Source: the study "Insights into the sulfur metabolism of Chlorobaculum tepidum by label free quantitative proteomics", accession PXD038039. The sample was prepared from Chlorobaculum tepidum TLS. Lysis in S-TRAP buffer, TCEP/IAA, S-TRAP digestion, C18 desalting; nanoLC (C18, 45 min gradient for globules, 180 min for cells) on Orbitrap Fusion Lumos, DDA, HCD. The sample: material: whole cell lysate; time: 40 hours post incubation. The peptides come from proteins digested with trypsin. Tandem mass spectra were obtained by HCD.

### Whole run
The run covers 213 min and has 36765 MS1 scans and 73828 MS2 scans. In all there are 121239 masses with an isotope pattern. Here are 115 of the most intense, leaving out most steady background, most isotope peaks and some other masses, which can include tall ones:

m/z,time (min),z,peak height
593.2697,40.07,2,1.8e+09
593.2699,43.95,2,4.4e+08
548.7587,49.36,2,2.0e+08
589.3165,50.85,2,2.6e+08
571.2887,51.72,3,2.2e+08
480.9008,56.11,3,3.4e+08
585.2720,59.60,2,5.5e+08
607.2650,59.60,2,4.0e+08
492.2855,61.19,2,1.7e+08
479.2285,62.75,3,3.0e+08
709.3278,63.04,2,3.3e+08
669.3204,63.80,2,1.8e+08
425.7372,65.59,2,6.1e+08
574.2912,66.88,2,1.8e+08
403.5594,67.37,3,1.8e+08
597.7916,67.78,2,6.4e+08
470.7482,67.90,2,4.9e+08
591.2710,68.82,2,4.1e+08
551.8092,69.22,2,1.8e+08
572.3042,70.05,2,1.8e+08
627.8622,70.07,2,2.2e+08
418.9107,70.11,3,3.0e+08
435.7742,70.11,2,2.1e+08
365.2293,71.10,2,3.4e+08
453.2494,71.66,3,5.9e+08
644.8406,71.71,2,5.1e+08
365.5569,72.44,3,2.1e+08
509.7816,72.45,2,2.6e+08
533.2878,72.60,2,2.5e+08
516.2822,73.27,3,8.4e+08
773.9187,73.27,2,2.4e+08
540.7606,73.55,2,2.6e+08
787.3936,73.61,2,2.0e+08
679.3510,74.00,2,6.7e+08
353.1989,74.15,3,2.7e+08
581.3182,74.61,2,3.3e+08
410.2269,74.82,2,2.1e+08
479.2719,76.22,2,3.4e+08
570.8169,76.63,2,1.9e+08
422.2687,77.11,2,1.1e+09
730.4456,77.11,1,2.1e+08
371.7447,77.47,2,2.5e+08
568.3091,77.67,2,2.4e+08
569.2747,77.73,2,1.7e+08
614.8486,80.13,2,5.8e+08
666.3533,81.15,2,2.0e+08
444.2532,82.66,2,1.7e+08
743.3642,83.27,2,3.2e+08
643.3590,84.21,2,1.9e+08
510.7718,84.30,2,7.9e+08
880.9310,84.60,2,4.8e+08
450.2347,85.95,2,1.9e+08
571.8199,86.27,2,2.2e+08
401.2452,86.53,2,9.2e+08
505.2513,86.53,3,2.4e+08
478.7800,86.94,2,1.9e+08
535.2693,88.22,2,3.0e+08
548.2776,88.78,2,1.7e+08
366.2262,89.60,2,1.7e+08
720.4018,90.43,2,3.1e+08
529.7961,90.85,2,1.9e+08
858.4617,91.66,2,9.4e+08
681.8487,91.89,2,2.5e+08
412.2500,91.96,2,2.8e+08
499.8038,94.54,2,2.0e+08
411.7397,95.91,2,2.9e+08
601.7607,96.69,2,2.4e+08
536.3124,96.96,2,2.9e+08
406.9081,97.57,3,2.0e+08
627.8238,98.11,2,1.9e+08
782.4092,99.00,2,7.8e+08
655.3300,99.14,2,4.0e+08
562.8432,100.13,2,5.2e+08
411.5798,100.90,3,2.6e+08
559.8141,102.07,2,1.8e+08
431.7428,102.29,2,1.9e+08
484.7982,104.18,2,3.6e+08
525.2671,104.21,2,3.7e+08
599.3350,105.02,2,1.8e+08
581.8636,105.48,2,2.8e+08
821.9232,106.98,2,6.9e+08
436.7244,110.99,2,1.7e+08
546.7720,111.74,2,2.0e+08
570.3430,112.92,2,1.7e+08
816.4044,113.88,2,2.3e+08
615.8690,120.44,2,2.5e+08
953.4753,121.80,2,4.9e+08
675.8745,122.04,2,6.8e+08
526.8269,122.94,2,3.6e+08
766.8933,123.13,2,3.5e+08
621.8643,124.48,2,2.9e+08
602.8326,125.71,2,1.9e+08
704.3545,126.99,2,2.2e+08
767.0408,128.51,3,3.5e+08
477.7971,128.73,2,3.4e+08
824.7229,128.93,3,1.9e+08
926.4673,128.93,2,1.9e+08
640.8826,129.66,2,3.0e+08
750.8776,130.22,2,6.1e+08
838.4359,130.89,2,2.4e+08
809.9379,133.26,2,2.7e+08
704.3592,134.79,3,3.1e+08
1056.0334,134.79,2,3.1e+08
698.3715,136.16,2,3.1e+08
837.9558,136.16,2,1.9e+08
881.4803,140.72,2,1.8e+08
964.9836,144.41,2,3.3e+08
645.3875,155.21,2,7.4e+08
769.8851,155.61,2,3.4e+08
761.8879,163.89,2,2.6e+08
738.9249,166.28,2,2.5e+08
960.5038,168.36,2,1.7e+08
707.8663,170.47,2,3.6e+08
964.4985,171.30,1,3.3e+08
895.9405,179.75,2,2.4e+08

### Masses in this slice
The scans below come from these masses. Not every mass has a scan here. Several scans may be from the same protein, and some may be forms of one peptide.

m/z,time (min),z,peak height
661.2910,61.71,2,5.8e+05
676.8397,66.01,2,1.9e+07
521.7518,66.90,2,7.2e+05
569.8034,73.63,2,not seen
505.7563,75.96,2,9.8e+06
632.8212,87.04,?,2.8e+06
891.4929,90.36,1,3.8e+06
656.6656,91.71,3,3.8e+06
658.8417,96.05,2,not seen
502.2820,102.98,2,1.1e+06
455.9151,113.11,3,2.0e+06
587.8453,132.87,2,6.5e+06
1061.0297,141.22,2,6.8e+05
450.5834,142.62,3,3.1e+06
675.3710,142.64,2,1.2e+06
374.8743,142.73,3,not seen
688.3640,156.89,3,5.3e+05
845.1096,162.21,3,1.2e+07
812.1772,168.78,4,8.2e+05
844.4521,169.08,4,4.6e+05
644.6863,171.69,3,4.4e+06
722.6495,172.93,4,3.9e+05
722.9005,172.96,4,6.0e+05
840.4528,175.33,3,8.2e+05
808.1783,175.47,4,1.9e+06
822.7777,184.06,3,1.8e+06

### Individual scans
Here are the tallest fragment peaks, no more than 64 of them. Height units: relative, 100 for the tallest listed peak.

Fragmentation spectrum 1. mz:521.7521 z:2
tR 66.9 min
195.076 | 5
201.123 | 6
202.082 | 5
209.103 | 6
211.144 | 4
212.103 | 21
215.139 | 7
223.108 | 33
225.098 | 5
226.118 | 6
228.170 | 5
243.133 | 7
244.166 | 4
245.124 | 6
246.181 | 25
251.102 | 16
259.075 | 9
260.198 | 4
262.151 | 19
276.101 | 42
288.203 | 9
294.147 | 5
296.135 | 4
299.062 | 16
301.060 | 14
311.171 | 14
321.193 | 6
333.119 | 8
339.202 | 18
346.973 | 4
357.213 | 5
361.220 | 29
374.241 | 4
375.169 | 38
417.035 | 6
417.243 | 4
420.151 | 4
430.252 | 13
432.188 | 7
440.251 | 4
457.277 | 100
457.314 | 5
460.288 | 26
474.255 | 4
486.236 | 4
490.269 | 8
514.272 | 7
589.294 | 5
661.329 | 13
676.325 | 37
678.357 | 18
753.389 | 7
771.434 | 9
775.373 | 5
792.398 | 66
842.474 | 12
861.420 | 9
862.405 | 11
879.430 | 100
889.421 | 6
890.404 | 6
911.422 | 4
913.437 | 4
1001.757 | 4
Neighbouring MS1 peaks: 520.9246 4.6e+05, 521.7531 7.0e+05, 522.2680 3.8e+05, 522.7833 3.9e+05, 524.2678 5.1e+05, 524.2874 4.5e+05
Labelled peaks:
879.430 → y7+
792.398 → y6+
223.108 → a2+
361.220 → y3+
460.288 → y4+
262.151 → y2+
678.357 → y5+
251.102 → b2+
661.329 → y5-NH3+
862.405 → y7-NH3+
861.420 → y7-H2O+
432.188 → internal-NW(+31.99)V
245.124 → y2-NH3+
775.373 → y6-NH3+
420.151 → internal-SNW(+31.99)
ID: YSNW(+31.99)VVSR (0.90)

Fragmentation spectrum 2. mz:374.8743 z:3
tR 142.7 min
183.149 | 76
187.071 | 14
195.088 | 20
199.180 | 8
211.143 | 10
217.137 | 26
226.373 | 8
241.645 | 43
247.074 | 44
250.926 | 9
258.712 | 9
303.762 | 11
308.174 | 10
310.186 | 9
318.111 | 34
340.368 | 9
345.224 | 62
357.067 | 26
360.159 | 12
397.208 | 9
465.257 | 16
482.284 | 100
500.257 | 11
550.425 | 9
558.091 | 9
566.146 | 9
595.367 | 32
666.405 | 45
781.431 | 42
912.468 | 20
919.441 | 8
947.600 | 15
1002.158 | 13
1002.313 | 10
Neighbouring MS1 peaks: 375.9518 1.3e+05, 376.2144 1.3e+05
Labelled peaks:
482.284 → y4+
183.149 → a2+
345.224 → y3+
666.405 → y6+
247.074 → internal-MD
241.645 → y4++
781.431 → y7+
318.111 → internal-MDA
595.367 → y5+
195.088 → internal-HG
912.468 → y8+
465.257 → y4-NH3+
187.071 → internal-DA
360.159 → internal-IMD
211.143 → b2+
ID: PIMDAIHGLR (0.99)

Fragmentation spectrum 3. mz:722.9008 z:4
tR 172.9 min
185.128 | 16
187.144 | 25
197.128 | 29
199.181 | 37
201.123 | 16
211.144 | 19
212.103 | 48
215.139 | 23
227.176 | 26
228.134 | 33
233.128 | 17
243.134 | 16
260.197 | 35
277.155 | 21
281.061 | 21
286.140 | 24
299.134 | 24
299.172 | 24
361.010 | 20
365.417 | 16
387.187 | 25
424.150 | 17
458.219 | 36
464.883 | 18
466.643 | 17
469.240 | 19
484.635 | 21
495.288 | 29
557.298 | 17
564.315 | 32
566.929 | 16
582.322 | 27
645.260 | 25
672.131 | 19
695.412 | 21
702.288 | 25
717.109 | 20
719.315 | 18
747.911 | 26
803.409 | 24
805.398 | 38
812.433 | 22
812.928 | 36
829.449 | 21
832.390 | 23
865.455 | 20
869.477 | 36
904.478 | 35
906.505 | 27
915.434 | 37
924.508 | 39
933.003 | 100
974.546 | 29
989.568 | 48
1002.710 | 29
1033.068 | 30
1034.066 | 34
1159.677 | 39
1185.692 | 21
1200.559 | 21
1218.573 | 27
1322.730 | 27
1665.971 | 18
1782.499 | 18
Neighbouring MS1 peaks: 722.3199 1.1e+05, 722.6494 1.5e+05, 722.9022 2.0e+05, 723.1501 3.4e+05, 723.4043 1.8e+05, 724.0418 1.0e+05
Labelled peaks:
933.003 → y17++
924.508 → b9+
1159.677 → y10+
812.928 → y14++ isotope
260.197 → y2+
904.478 → y16++
228.134 → internal-VGA
564.315 → b6-H2O+
1033.068 → y19++
974.546 → y8+
1322.730 → y11+
906.505 → y25+++
582.322 → b6+
747.911 → y13++
187.144 → y3++
299.134 → internal-PNS
812.433 → y14++
695.412 → b7+
469.240 → b5+
ID: IGPNSIIQTVGALETAYGKNETEKLLK selected as M+1 (0.99)

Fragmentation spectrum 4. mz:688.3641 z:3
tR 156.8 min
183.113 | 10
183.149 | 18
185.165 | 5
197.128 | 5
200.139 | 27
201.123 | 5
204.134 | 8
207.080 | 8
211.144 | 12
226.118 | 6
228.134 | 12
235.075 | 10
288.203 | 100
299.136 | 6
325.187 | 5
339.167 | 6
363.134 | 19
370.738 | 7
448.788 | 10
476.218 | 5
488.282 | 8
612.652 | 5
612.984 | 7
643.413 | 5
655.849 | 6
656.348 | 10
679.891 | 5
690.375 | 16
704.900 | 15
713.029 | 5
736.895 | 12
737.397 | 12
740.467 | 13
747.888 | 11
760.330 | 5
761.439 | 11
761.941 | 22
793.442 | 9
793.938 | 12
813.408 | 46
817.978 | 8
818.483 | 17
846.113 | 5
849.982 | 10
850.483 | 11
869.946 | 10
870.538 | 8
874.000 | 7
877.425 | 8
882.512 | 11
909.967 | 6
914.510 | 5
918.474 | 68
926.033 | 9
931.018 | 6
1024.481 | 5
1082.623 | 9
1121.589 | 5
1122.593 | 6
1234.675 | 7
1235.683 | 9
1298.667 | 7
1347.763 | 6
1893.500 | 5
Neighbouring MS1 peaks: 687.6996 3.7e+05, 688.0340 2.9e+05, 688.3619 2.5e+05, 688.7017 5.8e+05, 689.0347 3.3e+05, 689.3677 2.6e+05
Labelled peaks:
918.474 → y16++
813.408 → y14++
200.139 → a2+
690.375 → y12++
228.134 → b2+
747.888 → y13++
869.946 → y15++
488.282 → y4+
612.984 → y16+++ isotope
909.967 → y16-NH3++
612.652 → y16+++
325.187 → b3+
ID: NIPIMDAIHGLREDAIER (0.90)
Apparently also in the isolation window: M(+15.99)SQLLSM(+15.99)RPDLQILDIR/3 at m/z 687.70, with b2+ 235.075, y2+ 288.203, b3+ 363.134, b4+ 476.218, y7+ 870.538, y9+ 1082.623

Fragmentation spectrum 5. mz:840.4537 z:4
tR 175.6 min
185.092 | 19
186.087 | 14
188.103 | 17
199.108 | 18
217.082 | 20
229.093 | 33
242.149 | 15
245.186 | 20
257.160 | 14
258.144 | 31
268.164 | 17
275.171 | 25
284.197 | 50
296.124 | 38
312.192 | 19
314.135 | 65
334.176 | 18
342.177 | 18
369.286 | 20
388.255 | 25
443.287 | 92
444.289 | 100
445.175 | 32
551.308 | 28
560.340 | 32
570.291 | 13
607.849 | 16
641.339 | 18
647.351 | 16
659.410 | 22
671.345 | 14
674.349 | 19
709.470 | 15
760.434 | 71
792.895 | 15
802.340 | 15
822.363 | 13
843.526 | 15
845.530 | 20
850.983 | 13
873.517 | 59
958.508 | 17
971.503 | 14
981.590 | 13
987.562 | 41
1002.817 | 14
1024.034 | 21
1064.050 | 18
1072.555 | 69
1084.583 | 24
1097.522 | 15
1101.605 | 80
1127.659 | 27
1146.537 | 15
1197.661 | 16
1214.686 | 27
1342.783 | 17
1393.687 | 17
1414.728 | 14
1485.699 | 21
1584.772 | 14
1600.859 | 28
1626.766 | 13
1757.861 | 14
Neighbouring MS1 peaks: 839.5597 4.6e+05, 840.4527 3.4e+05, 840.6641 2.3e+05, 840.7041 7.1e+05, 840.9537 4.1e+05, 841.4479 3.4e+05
Labelled peaks:
1101.605 → b10+
760.434 → b7+
1072.555 → y19++
314.135 → internal-PSE
873.517 → b8+
284.197 → internal-ALV
987.562 → b9+
296.124 → internal-PSE-H2O
229.093 → internal-NN
445.175 → internal-PSEM
560.340 → y5+
258.144 → y2-NH3+
551.308 → b10++
1600.859 → y14+
1214.686 → b11+
1127.659 → y10+
388.255 → y3+
275.171 → y2+
1084.583 → b10-NH3+
659.410 → y6+
1024.034 → y18++
217.082 → internal-SE
185.092 → internal-PS
334.176 → internal-GYL
1064.050 → y19-NH3++
342.177 → internal-INN
1342.783 → y12+
1197.661 → b11-NH3+
647.351 → b6+
607.849 → b11++
242.149 → internal-LQ
843.526 → y8+
257.160 → y2-H2O+
186.087 → internal-GQ
971.503 → y17-H2O++
ID: KIGQGYLINNLPSEMVEESKFHALVTALQK selected as M+1 (0.99)

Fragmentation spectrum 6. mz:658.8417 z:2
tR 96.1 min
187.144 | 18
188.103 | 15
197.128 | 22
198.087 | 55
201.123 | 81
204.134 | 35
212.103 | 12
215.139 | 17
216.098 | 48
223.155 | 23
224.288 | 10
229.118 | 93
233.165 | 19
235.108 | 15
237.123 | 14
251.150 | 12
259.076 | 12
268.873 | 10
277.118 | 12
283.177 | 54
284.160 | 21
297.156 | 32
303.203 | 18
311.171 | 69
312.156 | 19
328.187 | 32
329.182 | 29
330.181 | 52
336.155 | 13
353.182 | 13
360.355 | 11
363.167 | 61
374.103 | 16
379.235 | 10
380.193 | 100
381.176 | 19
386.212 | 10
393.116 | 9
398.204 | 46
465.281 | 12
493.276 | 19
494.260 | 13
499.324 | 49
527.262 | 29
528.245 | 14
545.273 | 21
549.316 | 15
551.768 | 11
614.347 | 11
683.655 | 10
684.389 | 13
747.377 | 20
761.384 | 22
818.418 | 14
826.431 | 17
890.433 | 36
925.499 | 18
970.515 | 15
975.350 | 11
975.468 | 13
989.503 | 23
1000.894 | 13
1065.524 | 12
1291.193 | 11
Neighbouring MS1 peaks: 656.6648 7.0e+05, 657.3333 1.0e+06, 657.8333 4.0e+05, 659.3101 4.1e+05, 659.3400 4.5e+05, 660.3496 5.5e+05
Labelled peaks:
229.118 → b2+
201.123 → a2+
499.324 → y5+
890.433 → y8+
204.134 → y2+
328.187 → b3+
989.503 → y9+
761.384 → y7+
312.156 → internal-DPV
303.203 → y3+
925.499 → y9-CH4SO+
826.431 → y8-CH4SO+
614.347 → y6+
ID: DLVVEM(+15.99)DPVVGK (0.99)

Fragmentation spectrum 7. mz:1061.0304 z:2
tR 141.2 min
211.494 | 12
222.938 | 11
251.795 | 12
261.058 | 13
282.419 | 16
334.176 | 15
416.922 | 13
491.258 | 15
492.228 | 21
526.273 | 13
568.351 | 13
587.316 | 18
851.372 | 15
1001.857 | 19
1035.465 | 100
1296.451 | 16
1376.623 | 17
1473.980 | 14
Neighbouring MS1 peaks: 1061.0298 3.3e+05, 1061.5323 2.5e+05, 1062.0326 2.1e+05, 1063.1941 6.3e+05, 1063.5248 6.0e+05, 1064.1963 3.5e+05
Labelled peaks:
1035.465 → y9+
492.228 → y4+
1376.623 → y12+
334.176 → internal-GYL
851.372 → y7+
ID: IGQGYLINNLPSEMVEESK (0.60)

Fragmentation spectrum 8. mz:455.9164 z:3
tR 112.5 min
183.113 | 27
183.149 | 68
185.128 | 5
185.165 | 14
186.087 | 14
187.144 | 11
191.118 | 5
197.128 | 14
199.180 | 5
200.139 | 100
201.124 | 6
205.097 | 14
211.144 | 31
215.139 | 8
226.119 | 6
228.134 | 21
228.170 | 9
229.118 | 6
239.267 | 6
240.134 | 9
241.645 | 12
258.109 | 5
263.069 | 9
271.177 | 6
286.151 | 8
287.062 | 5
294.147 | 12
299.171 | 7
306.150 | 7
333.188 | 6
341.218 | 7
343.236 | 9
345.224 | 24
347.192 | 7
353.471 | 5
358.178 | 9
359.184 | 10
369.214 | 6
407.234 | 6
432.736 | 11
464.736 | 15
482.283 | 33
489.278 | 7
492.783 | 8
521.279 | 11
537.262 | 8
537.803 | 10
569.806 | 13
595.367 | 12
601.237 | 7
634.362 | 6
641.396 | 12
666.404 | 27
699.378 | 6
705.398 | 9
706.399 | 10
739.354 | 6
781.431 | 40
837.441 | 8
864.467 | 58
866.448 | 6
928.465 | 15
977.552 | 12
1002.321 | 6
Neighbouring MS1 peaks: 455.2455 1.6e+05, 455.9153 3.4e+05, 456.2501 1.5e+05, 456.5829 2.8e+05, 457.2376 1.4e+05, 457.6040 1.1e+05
Relative to scan 2, this peptide measures about 243.13 Da heavier. The peaks in common include that scan's y3+, y4+, y4++, y5+, y6+ and y7+.
Labelled peaks:
200.139 → a2+
864.467 → y8-CH4SO+
781.431 → y7+
482.283 → y4+
666.404 → y6+
345.224 → y3+
228.134 → b2+
464.736 → y8++
928.465 → y8+
569.806 → y10++
977.552 → y9-CH4SO+
595.367 → y5+
241.645 → y4++
521.279 → y9++
432.736 → y8-CH4SO++
537.803 → y10-CH4SO++
358.178 → internal-PIM(+15.99)
489.278 → y9-CH4SO++
271.177 → y2-NH3+
866.448 → b8-H2O+
ID: NIPIM(+15.99)DAIHGLR (0.99)

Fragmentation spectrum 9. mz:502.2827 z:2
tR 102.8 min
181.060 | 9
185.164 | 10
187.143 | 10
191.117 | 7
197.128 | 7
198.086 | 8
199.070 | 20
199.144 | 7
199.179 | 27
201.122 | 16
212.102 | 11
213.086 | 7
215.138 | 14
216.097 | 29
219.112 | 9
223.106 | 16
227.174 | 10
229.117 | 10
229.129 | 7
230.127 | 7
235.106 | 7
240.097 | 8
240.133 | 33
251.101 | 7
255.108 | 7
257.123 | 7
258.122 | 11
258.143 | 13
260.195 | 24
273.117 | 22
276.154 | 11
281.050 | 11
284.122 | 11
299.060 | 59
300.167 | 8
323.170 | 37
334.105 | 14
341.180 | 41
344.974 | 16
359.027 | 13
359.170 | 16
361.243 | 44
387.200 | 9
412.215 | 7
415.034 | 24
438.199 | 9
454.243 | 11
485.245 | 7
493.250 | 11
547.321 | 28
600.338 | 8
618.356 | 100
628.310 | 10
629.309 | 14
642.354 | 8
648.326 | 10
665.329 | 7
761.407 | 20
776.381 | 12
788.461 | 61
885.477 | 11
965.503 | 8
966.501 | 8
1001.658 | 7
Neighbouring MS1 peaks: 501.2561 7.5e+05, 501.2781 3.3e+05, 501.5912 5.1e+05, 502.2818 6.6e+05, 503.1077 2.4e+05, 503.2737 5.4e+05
Labelled peaks:
618.356 → y5+
788.461 → y7+
361.243 → y3+
216.097 → b2+
547.321 → y4+
260.195 → y2+
273.117 → b3+
199.070 → b2-NH3+
359.170 → internal-AWT
885.477 → y8-NH3+
198.086 → b2-H2O+
255.108 → b3-H2O+
ID: TNGIAWTLK (0.99)

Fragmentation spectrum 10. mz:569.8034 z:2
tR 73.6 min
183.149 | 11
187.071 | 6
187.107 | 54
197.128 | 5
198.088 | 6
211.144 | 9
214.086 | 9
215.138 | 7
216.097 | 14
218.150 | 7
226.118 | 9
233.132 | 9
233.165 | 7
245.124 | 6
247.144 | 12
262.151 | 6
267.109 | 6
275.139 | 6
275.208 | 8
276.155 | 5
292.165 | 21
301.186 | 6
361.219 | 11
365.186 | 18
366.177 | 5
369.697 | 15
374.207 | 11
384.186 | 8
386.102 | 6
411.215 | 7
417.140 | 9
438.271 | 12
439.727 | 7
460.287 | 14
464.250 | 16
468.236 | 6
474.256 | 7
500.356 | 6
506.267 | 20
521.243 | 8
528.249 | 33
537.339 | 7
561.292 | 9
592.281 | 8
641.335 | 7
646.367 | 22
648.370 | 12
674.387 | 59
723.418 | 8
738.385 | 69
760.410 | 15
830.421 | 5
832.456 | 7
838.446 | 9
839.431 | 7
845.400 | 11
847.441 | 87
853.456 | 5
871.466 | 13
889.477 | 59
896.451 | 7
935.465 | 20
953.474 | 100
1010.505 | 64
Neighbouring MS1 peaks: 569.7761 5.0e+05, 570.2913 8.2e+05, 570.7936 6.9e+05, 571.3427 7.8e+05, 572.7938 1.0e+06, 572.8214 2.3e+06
Compared with scan 1, this peptide measures about 96.10 Da heavier. Recurring here: scan 1's y2+, y3+ and y4+.
Labelled peaks:
847.441 → y7+
1010.505 → y8+
646.367 → y5+
292.165 → b2+
760.410 → y6+
460.287 → y4+
361.219 → y3+
561.292 → precursor-NH3++
275.139 → b2-NH3+
262.151 → y2+
245.124 → y2-NH3+
830.421 → y7-NH3+
ID: KYSNWVVSR (0.99)
Apparently also in the isolation window: SVGGTPIYM(+15.99)AK/2 at m/z 570.29, with b2+ 187.107, y2+ 218.150, y3+ 365.186, y4+ 528.249, y5+ 641.335, y6+ 738.385, y7+ 839.431, y8+ 896.451, y9+ 953.474

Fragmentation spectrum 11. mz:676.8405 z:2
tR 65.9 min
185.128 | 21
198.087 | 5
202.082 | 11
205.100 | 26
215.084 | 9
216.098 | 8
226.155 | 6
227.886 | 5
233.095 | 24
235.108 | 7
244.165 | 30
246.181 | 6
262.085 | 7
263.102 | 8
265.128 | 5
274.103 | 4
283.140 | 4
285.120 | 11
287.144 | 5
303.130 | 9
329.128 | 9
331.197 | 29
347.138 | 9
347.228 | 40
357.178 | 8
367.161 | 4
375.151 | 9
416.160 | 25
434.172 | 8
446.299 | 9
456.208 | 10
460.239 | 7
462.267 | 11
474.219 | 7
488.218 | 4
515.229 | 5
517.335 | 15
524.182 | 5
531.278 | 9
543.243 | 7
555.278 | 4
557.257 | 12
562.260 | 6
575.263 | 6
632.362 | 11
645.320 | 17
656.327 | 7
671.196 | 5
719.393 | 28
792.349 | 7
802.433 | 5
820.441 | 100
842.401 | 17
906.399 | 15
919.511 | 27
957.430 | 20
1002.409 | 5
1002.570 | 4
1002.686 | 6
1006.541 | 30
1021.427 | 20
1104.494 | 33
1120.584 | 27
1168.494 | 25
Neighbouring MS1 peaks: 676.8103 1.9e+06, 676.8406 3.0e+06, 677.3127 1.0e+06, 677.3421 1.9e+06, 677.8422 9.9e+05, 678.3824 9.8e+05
Labelled peaks:
820.441 → y8+
347.228 → y3+
1006.541 → y10+
719.393 → y7+
1120.584 → y11+
919.511 → y9+
205.100 → a2+
416.160 → b4-H2O+
233.095 → b2+
517.335 → y5+
285.120 → internal-TNS-H2O
202.082 → internal-NS
632.362 → y6+
446.299 → y4+
347.138 → b3+
329.128 → b3-H2O+
303.130 → internal-TNS
215.084 → b2-H2O+
375.151 → internal-TSDA
434.172 → b4+
216.098 → internal-TN
246.181 → y2+
802.433 → y8-H2O+
198.087 → internal-TN-H2O
515.229 → b5-H2O+
274.103 → internal-SDA
ID: MTNSVTSDAVTVK (0.99)

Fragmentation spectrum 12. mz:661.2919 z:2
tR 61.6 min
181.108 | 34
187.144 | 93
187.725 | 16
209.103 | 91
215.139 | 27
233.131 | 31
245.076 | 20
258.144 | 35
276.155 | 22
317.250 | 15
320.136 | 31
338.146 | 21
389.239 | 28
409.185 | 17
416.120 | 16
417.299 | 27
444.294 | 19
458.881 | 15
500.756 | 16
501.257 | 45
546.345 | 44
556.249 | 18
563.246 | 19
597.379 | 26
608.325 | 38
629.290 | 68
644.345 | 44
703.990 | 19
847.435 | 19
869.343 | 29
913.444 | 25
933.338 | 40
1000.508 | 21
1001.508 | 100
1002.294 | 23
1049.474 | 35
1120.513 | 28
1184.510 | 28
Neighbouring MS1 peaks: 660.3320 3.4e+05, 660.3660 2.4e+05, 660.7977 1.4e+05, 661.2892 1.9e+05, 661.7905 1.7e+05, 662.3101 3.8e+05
Labelled peaks:
209.103 → b2+
629.290 → precursor-CH4SO++
933.338 → b8+
258.144 → y2-H2O+
1049.474 → y9-CH4SO+
181.108 → a2+
320.136 → b3-H2O+
869.343 → b8-CH4SO+
1184.510 → y10+
389.239 → y3+
1120.513 → y10-CH4SO+
276.155 → y2+
338.146 → b3+
556.249 → b5+
409.185 → b4+
ID: HAEAFM(+15.99)DDIEK (0.99)

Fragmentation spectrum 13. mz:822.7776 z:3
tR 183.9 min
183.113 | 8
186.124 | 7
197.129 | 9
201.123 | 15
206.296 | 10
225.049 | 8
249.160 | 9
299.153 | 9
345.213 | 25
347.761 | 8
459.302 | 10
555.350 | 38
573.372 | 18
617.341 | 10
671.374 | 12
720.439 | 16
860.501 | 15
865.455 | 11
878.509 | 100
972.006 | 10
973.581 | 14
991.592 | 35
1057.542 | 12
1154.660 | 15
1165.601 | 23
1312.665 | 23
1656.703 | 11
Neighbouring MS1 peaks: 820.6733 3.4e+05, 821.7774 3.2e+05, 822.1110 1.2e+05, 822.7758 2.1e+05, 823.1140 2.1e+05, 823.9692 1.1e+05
Labelled peaks:
878.509 → y8+
991.592 → y9+
1165.601 → b11+
1312.665 → b12+
573.372 → y5+
720.439 → y6+
860.501 → y8-H2O+
1154.660 → y10+
201.123 → b2+
973.581 → y9-H2O+
865.455 → b8+
617.341 → internal-PSHPVV
197.129 → internal-PV
183.113 → b2-H2O+
ID: VTFPSHPVVSNFYLGTFTALLR (0.90)

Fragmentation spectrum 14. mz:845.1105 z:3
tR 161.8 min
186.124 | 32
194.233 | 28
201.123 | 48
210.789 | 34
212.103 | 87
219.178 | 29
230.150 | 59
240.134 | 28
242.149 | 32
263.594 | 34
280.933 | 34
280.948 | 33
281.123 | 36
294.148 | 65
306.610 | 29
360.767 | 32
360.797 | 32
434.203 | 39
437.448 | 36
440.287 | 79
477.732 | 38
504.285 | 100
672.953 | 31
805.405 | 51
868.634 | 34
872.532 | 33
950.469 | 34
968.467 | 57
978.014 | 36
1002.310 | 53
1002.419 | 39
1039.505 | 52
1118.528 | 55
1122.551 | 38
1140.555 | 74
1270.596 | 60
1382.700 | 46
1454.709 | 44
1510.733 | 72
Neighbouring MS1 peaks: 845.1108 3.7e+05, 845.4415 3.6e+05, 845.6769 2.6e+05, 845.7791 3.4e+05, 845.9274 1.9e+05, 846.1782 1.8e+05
Labelled peaks:
1140.555 → y10+
1510.733 → y14+
968.467 → y8+
1039.505 → y9+
805.405 → y7+
1122.551 → y10-H2O+
242.149 → internal-GAL
ID: IGPNSIIQTVGALETAYGKNETEK (0.90)

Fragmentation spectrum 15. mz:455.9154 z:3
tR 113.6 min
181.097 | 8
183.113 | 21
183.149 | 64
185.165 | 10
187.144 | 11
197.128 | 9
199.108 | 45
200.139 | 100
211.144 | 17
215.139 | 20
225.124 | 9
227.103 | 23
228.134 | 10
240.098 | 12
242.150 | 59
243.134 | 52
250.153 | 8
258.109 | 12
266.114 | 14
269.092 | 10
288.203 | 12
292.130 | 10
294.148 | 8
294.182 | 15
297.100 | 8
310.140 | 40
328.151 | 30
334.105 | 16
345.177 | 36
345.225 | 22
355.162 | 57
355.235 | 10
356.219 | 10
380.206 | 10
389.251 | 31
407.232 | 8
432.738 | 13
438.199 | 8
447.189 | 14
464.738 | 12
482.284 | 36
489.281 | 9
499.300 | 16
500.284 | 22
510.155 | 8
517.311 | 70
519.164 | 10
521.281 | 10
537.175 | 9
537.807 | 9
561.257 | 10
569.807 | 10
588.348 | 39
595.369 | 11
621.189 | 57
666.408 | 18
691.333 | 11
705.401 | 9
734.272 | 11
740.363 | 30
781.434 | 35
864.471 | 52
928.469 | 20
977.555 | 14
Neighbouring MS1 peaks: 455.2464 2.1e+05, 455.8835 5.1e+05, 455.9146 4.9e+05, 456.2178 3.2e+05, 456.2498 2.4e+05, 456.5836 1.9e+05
Same precursor as scan 8. Recurring here: scan 8's y4+, y5+, y6+, y7+, y8+, y8++, y9++ and y10++.
Labelled peaks:
200.139 → a2+
864.471 → y8-CH4SO+
482.284 → y4+
781.434 → y7+
345.225 → y3+
928.469 → y8+
666.408 → y6+
334.105 → internal-M(+15.99)DA
977.555 → y9-CH4SO+
447.189 → internal-IM(+15.99)DA
432.738 → y8-CH4SO++
288.203 → y2+
464.738 → y8++
595.369 → y5+
569.807 → y10++
228.134 → b2+
380.206 → y10+++
521.281 → y9++
537.807 → y10-CH4SO++
489.281 → y9-CH4SO++
ID: NIPIM(+15.99)DAIHGLR (0.99)

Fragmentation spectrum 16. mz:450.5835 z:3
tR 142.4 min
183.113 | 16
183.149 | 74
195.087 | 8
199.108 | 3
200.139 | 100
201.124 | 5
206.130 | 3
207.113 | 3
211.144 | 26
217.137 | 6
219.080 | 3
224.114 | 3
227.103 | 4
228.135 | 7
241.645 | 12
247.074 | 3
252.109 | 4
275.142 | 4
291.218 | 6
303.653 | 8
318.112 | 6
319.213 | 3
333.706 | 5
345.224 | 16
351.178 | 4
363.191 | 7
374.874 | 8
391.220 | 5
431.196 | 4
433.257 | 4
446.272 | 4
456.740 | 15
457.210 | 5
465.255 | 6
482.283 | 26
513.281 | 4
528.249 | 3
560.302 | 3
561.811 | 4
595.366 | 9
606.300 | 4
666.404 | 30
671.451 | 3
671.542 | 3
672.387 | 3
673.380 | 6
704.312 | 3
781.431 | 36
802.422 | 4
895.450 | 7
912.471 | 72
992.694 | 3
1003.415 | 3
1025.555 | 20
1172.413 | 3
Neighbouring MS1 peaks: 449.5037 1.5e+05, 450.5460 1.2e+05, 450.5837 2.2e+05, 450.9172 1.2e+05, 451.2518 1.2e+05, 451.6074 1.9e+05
Compared with scan 15, the neutral mass is about 16.00 Da lighter. Shared peaks include scan 15's b2+, y3+, y4+, y5+, y6+ and y7+. Shifted by that mass, divided by the ion's charge: scan 15's y8+ to 912.471, y8++ to 456.740, y9++ to 513.281, y10++ to 561.811, y10+++ to 374.874.
Labelled peaks:
200.139 → a2+
183.149 → internal-IP-CO
912.471 → y8+
781.431 → y7+
666.404 → y6+
482.283 → y4+
211.144 → internal-IP
1025.555 → y9+
345.224 → y3+
456.740 → y8++
241.645 → y4++
595.366 → y5+
195.087 → internal-HG
374.874 → y10+++
895.450 → y8-NH3+
228.135 → b2+
318.112 → internal-MDA
465.255 → y4-NH3+
391.220 → y7++
457.210 → internal-PIMD
333.706 → y6++
513.281 → y9++
431.196 → internal-IMDA
561.811 → y10++
247.074 → internal-MD
528.249 → internal-PIMDA
219.080 → internal-MD-CO
ID: NIPIMDAIHGLR (0.99)

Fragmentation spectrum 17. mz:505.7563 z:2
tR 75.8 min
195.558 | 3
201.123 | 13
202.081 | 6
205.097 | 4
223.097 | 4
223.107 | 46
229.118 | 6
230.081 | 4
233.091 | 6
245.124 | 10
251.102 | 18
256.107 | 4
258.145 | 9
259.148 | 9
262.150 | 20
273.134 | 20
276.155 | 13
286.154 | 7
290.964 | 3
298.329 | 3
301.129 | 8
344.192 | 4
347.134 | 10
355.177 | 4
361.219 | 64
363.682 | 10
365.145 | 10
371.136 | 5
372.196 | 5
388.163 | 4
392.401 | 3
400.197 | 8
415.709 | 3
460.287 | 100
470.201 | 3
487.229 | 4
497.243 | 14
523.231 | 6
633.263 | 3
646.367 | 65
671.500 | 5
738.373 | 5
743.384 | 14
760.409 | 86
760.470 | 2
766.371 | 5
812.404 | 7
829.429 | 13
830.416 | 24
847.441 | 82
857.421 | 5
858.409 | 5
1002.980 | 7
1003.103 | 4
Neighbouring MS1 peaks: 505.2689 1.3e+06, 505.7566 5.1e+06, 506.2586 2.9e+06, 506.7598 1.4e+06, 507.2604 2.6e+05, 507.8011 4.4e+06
Compared with scan 1, the neutral mass is about 31.99 Da lighter. Recurring here: that scan's b2+, y2+, y3+ and y4+. Shifted by that mass: scan 1's y5+ to 646.367, y6+ to 760.409, y7+ to 847.441.
Labelled peaks:
460.287 → y4+
760.409 → y6+
847.441 → y7+
646.367 → y5+
361.219 → y3+
223.107 → a2+
830.416 → y7-NH3+
262.150 → y2+
273.134 → internal-NW-CO
251.102 → b2+
497.243 → precursor-NH3++
743.384 → y6-NH3+
829.429 → y7-H2O+
365.145 → b3+
347.134 → b3-H2O+
245.124 → y2-NH3+
400.197 → internal-NWV
301.129 → internal-NW
286.154 → internal-WV
202.081 → internal-SN
233.091 → b2-H2O+
372.196 → y6-NH3++
344.192 → y3-NH3+
388.163 → internal-SNW
487.229 → internal-SNWV
415.709 → y7-NH3++
633.263 → b5-NH3+
ID: YSNWVVSR (0.99)

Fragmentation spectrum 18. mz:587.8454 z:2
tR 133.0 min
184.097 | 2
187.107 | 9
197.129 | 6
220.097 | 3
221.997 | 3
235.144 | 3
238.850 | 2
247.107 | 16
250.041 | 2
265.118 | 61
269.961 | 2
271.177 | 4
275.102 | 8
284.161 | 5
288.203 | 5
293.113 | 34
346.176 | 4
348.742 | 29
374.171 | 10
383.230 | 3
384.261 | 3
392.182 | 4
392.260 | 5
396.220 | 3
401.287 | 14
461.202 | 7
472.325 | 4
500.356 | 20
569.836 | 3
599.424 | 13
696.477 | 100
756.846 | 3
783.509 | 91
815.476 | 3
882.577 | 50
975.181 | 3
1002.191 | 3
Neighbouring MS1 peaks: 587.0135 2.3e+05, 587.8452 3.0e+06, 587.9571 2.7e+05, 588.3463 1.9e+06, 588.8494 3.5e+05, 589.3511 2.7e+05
Labelled peaks:
696.477 → y6+
783.509 → y7+
265.118 → a2+
882.577 → y8+
293.113 → b2+
348.742 → y6++
500.356 → y4+
401.287 → y3+
599.424 → y5+
374.171 → b3-H2O+
187.107 → internal-VS
275.102 → b2-H2O+
461.202 → b4-H2O+
197.129 → internal-PV
392.260 → y7++
284.161 → internal-VSP
288.203 → y2+
392.182 → b3+
271.177 → y2-NH3+
383.230 → internal-VSPV
384.261 → y3-NH3+
ID: EYVSPVVLLR (0.99)

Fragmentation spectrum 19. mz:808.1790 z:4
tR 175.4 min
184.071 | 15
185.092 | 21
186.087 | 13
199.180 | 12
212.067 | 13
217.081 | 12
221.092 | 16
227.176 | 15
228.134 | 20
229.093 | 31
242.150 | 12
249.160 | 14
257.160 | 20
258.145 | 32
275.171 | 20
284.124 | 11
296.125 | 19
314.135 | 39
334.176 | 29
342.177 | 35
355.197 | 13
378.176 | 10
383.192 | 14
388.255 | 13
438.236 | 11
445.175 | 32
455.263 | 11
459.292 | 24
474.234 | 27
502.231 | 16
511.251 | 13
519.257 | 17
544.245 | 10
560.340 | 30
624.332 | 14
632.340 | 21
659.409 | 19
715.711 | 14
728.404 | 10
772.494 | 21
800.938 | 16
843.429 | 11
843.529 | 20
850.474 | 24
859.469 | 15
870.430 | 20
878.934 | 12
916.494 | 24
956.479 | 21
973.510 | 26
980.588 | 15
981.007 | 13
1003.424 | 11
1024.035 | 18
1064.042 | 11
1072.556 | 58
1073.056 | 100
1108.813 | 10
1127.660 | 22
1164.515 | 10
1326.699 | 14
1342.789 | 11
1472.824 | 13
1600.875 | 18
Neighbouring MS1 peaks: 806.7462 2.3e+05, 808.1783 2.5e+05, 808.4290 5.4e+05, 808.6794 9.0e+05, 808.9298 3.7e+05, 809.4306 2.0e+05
Labelled peaks:
1073.056 → y19++ isotope
1072.556 → y19++
314.135 → internal-PSE
342.177 → internal-INN
258.145 → y2-NH3+
445.175 → internal-PSEM
229.093 → internal-NN
560.340 → y5+
334.176 → internal-GYL
973.510 → b9+
459.292 → y4+
850.474 → y15++
1127.660 → y10+
956.479 → b9-NH3+
185.092 → internal-PS
632.340 → b6+
772.494 → y7+
275.171 → y2+
228.134 → internal-IN
843.529 → y8+
257.160 → y2-H2O+
659.409 → y6+
296.125 → internal-PSE-H2O
1600.875 → y14+
1024.035 → y18++
519.257 → b5+
221.092 → internal-GY
800.938 → y14++
502.231 → b5-NH3+
227.176 → internal-LI
859.469 → b8+
980.588 → y9+
186.087 → internal-GQ
388.255 → y3+
242.150 → internal-LQ
217.081 → internal-SE
199.180 → internal-LI-CO
1342.789 → y12+
1064.042 → y19-NH3++
455.263 → internal-LINN
728.404 → b7-NH3+
544.245 → internal-PSEMV
ID: IGQGYLINNLPSEMVEESKFHALVTALQK (0.99)

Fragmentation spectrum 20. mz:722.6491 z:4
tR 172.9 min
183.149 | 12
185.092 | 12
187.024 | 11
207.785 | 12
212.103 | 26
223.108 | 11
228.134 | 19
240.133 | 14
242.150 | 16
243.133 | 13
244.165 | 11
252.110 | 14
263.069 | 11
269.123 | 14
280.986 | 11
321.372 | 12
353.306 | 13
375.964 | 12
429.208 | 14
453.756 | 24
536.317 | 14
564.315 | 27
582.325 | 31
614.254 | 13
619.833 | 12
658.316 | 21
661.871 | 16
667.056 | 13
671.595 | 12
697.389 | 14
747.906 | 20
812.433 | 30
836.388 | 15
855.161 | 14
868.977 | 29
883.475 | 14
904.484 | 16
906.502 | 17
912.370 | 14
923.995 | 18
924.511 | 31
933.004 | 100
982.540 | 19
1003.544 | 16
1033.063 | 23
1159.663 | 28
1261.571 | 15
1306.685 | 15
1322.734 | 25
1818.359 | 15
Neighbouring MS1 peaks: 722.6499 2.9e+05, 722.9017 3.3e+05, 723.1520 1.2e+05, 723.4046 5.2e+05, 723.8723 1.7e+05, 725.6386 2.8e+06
Labelled peaks:
933.004 → y17++
924.511 → b9+
582.325 → b6+
812.433 → y14++
868.977 → y15++
1159.663 → y10+
564.315 → b6-H2O+
212.103 → internal-PN
1322.734 → y11+
1033.063 → y19++
747.906 → y13++
228.134 → internal-VGA
982.540 → y18++
923.995 → y17-H2O++
906.502 → y25+++
661.871 → y11++
242.150 → internal-IQ
429.208 → internal-GKNE
697.389 → y12++
269.123 → internal-GPN
243.133 → internal-LE
ID: IGPNSIIQTVGALETAYGKNETEKLLK (0.90)

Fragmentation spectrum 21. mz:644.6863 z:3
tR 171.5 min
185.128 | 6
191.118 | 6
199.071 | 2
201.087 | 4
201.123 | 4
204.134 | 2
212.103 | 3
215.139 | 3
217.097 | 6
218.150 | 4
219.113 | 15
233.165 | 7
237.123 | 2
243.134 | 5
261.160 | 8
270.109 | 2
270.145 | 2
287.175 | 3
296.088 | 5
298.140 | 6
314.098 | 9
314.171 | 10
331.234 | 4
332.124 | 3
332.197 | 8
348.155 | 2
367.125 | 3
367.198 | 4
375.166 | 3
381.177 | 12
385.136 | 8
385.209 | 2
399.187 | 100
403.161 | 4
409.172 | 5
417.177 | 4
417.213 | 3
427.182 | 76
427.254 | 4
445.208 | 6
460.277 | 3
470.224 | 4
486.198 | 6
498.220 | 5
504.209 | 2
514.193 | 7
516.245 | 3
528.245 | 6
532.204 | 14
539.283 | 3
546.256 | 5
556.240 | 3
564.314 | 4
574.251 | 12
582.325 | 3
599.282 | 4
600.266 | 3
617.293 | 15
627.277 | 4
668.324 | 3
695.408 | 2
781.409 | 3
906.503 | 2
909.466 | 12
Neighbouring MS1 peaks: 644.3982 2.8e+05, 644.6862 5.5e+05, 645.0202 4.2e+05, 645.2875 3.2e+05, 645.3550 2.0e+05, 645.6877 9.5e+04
Compared with scan 14, this peptide measures about 601.27 Da lighter. Shifted by that mass: that scan's y7+ to 204.134 (y2+ here), y8+ to 367.198 (y3+ here), y10+ to 539.283 (y5+ here), y14+ to 909.466 (y9+ here).
Labelled peaks:
909.466 → y9+
367.198 → y3+
564.314 → b6-H2O+
668.324 → y6+
539.283 → y5+
781.409 → y7+
582.325 → b6+
906.503 → b9-H2O+
204.134 → y2+
270.145 → y5++
695.408 → b7+
ID: IGPNSIIQTVGALETAYGK (0.90)

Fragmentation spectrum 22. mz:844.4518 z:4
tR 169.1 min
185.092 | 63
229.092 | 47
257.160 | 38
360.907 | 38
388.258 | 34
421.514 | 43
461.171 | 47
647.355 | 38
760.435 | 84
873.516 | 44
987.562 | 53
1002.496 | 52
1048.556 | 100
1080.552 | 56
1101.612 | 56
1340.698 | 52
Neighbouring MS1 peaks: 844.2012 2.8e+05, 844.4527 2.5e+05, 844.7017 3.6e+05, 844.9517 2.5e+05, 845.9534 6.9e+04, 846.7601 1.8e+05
Labelled peaks:
1048.556 → y19-CH4SO++
760.435 → b7+
185.092 → internal-PS
1101.612 → b10+
1080.552 → y19++
987.562 → b9+
461.171 → internal-PSEM(+15.99)
229.092 → internal-NN
873.516 → b8+
647.355 → b6+
257.160 → y2-H2O+
388.258 → y3+
ID: KIGQGYLINNLPSEM(+15.99)VEESKFHALVTALQK selected as M+1 (0.60)

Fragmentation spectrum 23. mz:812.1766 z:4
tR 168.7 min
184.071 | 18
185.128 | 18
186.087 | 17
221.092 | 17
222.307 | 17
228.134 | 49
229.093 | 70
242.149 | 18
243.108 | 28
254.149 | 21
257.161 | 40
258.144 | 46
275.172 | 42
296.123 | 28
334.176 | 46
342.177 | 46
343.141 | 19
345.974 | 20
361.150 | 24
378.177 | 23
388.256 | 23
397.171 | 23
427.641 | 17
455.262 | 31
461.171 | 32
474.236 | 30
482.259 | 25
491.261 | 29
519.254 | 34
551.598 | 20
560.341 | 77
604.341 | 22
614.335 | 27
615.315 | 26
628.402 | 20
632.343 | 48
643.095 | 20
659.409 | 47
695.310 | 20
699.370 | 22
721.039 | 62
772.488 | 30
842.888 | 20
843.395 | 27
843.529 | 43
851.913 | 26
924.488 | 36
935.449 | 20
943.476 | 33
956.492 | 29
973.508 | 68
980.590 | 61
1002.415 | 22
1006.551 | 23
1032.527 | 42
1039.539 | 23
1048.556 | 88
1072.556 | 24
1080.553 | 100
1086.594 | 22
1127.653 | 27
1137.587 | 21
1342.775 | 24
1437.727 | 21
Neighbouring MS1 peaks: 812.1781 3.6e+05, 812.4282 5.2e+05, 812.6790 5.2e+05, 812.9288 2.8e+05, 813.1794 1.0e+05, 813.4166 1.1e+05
Relative to scan 19, this peptide measures about 15.99 Da heavier. The peaks in common include scan 19's y3+, y5+, y6+, y7+, y8+, y9+, y10+ and y12+. Moved by the same mass, divided by the ion's charge: that scan's y19++ to 1080.553.
Labelled peaks:
1080.553 → y19++
1048.556 → y19-CH4SO++
560.341 → y5+
973.508 → b9+
980.590 → y9+
632.343 → b6+
659.409 → y6+
342.177 → internal-INN
334.176 → internal-GYL
258.144 → y2-NH3+
843.529 → y8+
275.172 → y2+
257.161 → y2-H2O+
519.254 → b5+
461.171 → internal-PSEM(+15.99)
455.262 → internal-LINN
772.488 → y7+
491.261 → a5+
956.492 → b9-NH3+
243.108 → internal-GQG
614.335 → b6-H2O+
1127.653 → y10+
615.315 → b6-NH3+
1342.775 → y12+
388.256 → y3+
1086.594 → b10+
604.341 → a6+
ID: IGQGYLINNLPSEM(+15.99)VEESKFHALVTALQK (0.90)

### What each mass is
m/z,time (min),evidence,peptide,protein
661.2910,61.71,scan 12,HAEAFM(+15.99)DDIEK,"Succinate/fumarate oxidoreductase, iron-sulfur protein, putative (Q8KAW0)"
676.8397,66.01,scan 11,MTNSVTSDAVTVK,Ribosomal subunit interface protein (Q8KBZ6)
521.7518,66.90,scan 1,YSNW(+31.99)VVSR,"Succinate/fumarate oxidoreductase, iron-sulfur protein, putative (Q8KAW0)"
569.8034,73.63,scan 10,KYSNWVVSR,"Succinate/fumarate oxidoreductase, iron-sulfur protein, putative (Q8KAW0)"
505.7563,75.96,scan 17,YSNWVVSR,"Succinate/fumarate oxidoreductase, iron-sulfur protein, putative (Q8KAW0)"
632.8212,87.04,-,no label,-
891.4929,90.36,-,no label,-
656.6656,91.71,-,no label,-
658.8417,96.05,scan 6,DLVVEM(+15.99)DPVVGK,"Succinate/fumarate oxidoreductase, iron-sulfur protein, putative (Q8KAW0)"
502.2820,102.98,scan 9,TNGIAWTLK,"Succinate/fumarate oxidoreductase, iron-sulfur protein, putative (Q8KAW0)"
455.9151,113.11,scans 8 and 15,NIPIM(+15.99)DAIHGLR,"Succinate/fumarate oxidoreductase, iron-sulfur protein, putative (Q8KAW0)"
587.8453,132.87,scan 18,EYVSPVVLLR,"Succinate/fumarate oxidoreductase, iron-sulfur protein, putative (Q8KAW0)"
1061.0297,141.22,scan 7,IGQGYLINNLPSEMVEESK (uncertain),"bchJ, if the peptide is right"
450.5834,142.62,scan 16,NIPIMDAIHGLR,"Succinate/fumarate oxidoreductase, iron-sulfur protein, putative (Q8KAW0)"
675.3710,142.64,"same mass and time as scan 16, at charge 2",NIPIMDAIHGLR,"Succinate/fumarate oxidoreductase, iron-sulfur protein, putative (Q8KAW0)"
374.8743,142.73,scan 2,PIMDAIHGLR,"Succinate/fumarate oxidoreductase, iron-sulfur protein, putative (Q8KAW0)"
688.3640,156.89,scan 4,NIPIMDAIHGLREDAIER,"Succinate/fumarate oxidoreductase, iron-sulfur protein, putative (Q8KAW0)"
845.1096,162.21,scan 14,IGPNSIIQTVGALETAYGKNETEK,bchJ
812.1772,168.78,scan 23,IGQGYLINNLPSEM(+15.99)VEESKFHALVTALQK,bchJ
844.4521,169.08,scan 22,KIGQGYLINNLPSEM(+15.99)VEESKFHALVTALQK selected as M+1 (uncertain),"bchJ, if the peptide is right"
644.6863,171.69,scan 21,IGPNSIIQTVGALETAYGK,bchJ
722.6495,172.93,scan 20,IGPNSIIQTVGALETAYGKNETEKLLK,bchJ
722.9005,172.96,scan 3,IGPNSIIQTVGALETAYGKNETEKLLK selected as M+1,bchJ
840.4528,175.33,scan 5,KIGQGYLINNLPSEMVEESKFHALVTALQK selected as M+1,bchJ
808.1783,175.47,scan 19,IGQGYLINNLPSEMVEESKFHALVTALQK,bchJ
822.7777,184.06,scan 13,VTFPSHPVVSNFYLGTFTALLR,bchJ

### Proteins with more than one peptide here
- Scans 1, 2, 4, 6, 8, 9, 10, 12, 15, 16, 17 and 18: 9 peptides of Succinate/fumarate oxidoreductase, iron-sulfur protein, putative (CT2041, Q8KAW0). These scans cover residues 116-127, 130-138, 183-192, 234-251, 262-272 and 285-293 of its 345 residues.
- Scans 3, 5, 13, 14, 19, 20, 21 and 23: 6 peptides of Bacteriochlorophyll synthase, 23 kDa subunit (bchJ, H2VFJ8). These scans cover residues 8-64 and 142-163 of its 191 residues. Scans 7 and 22 may belong here too.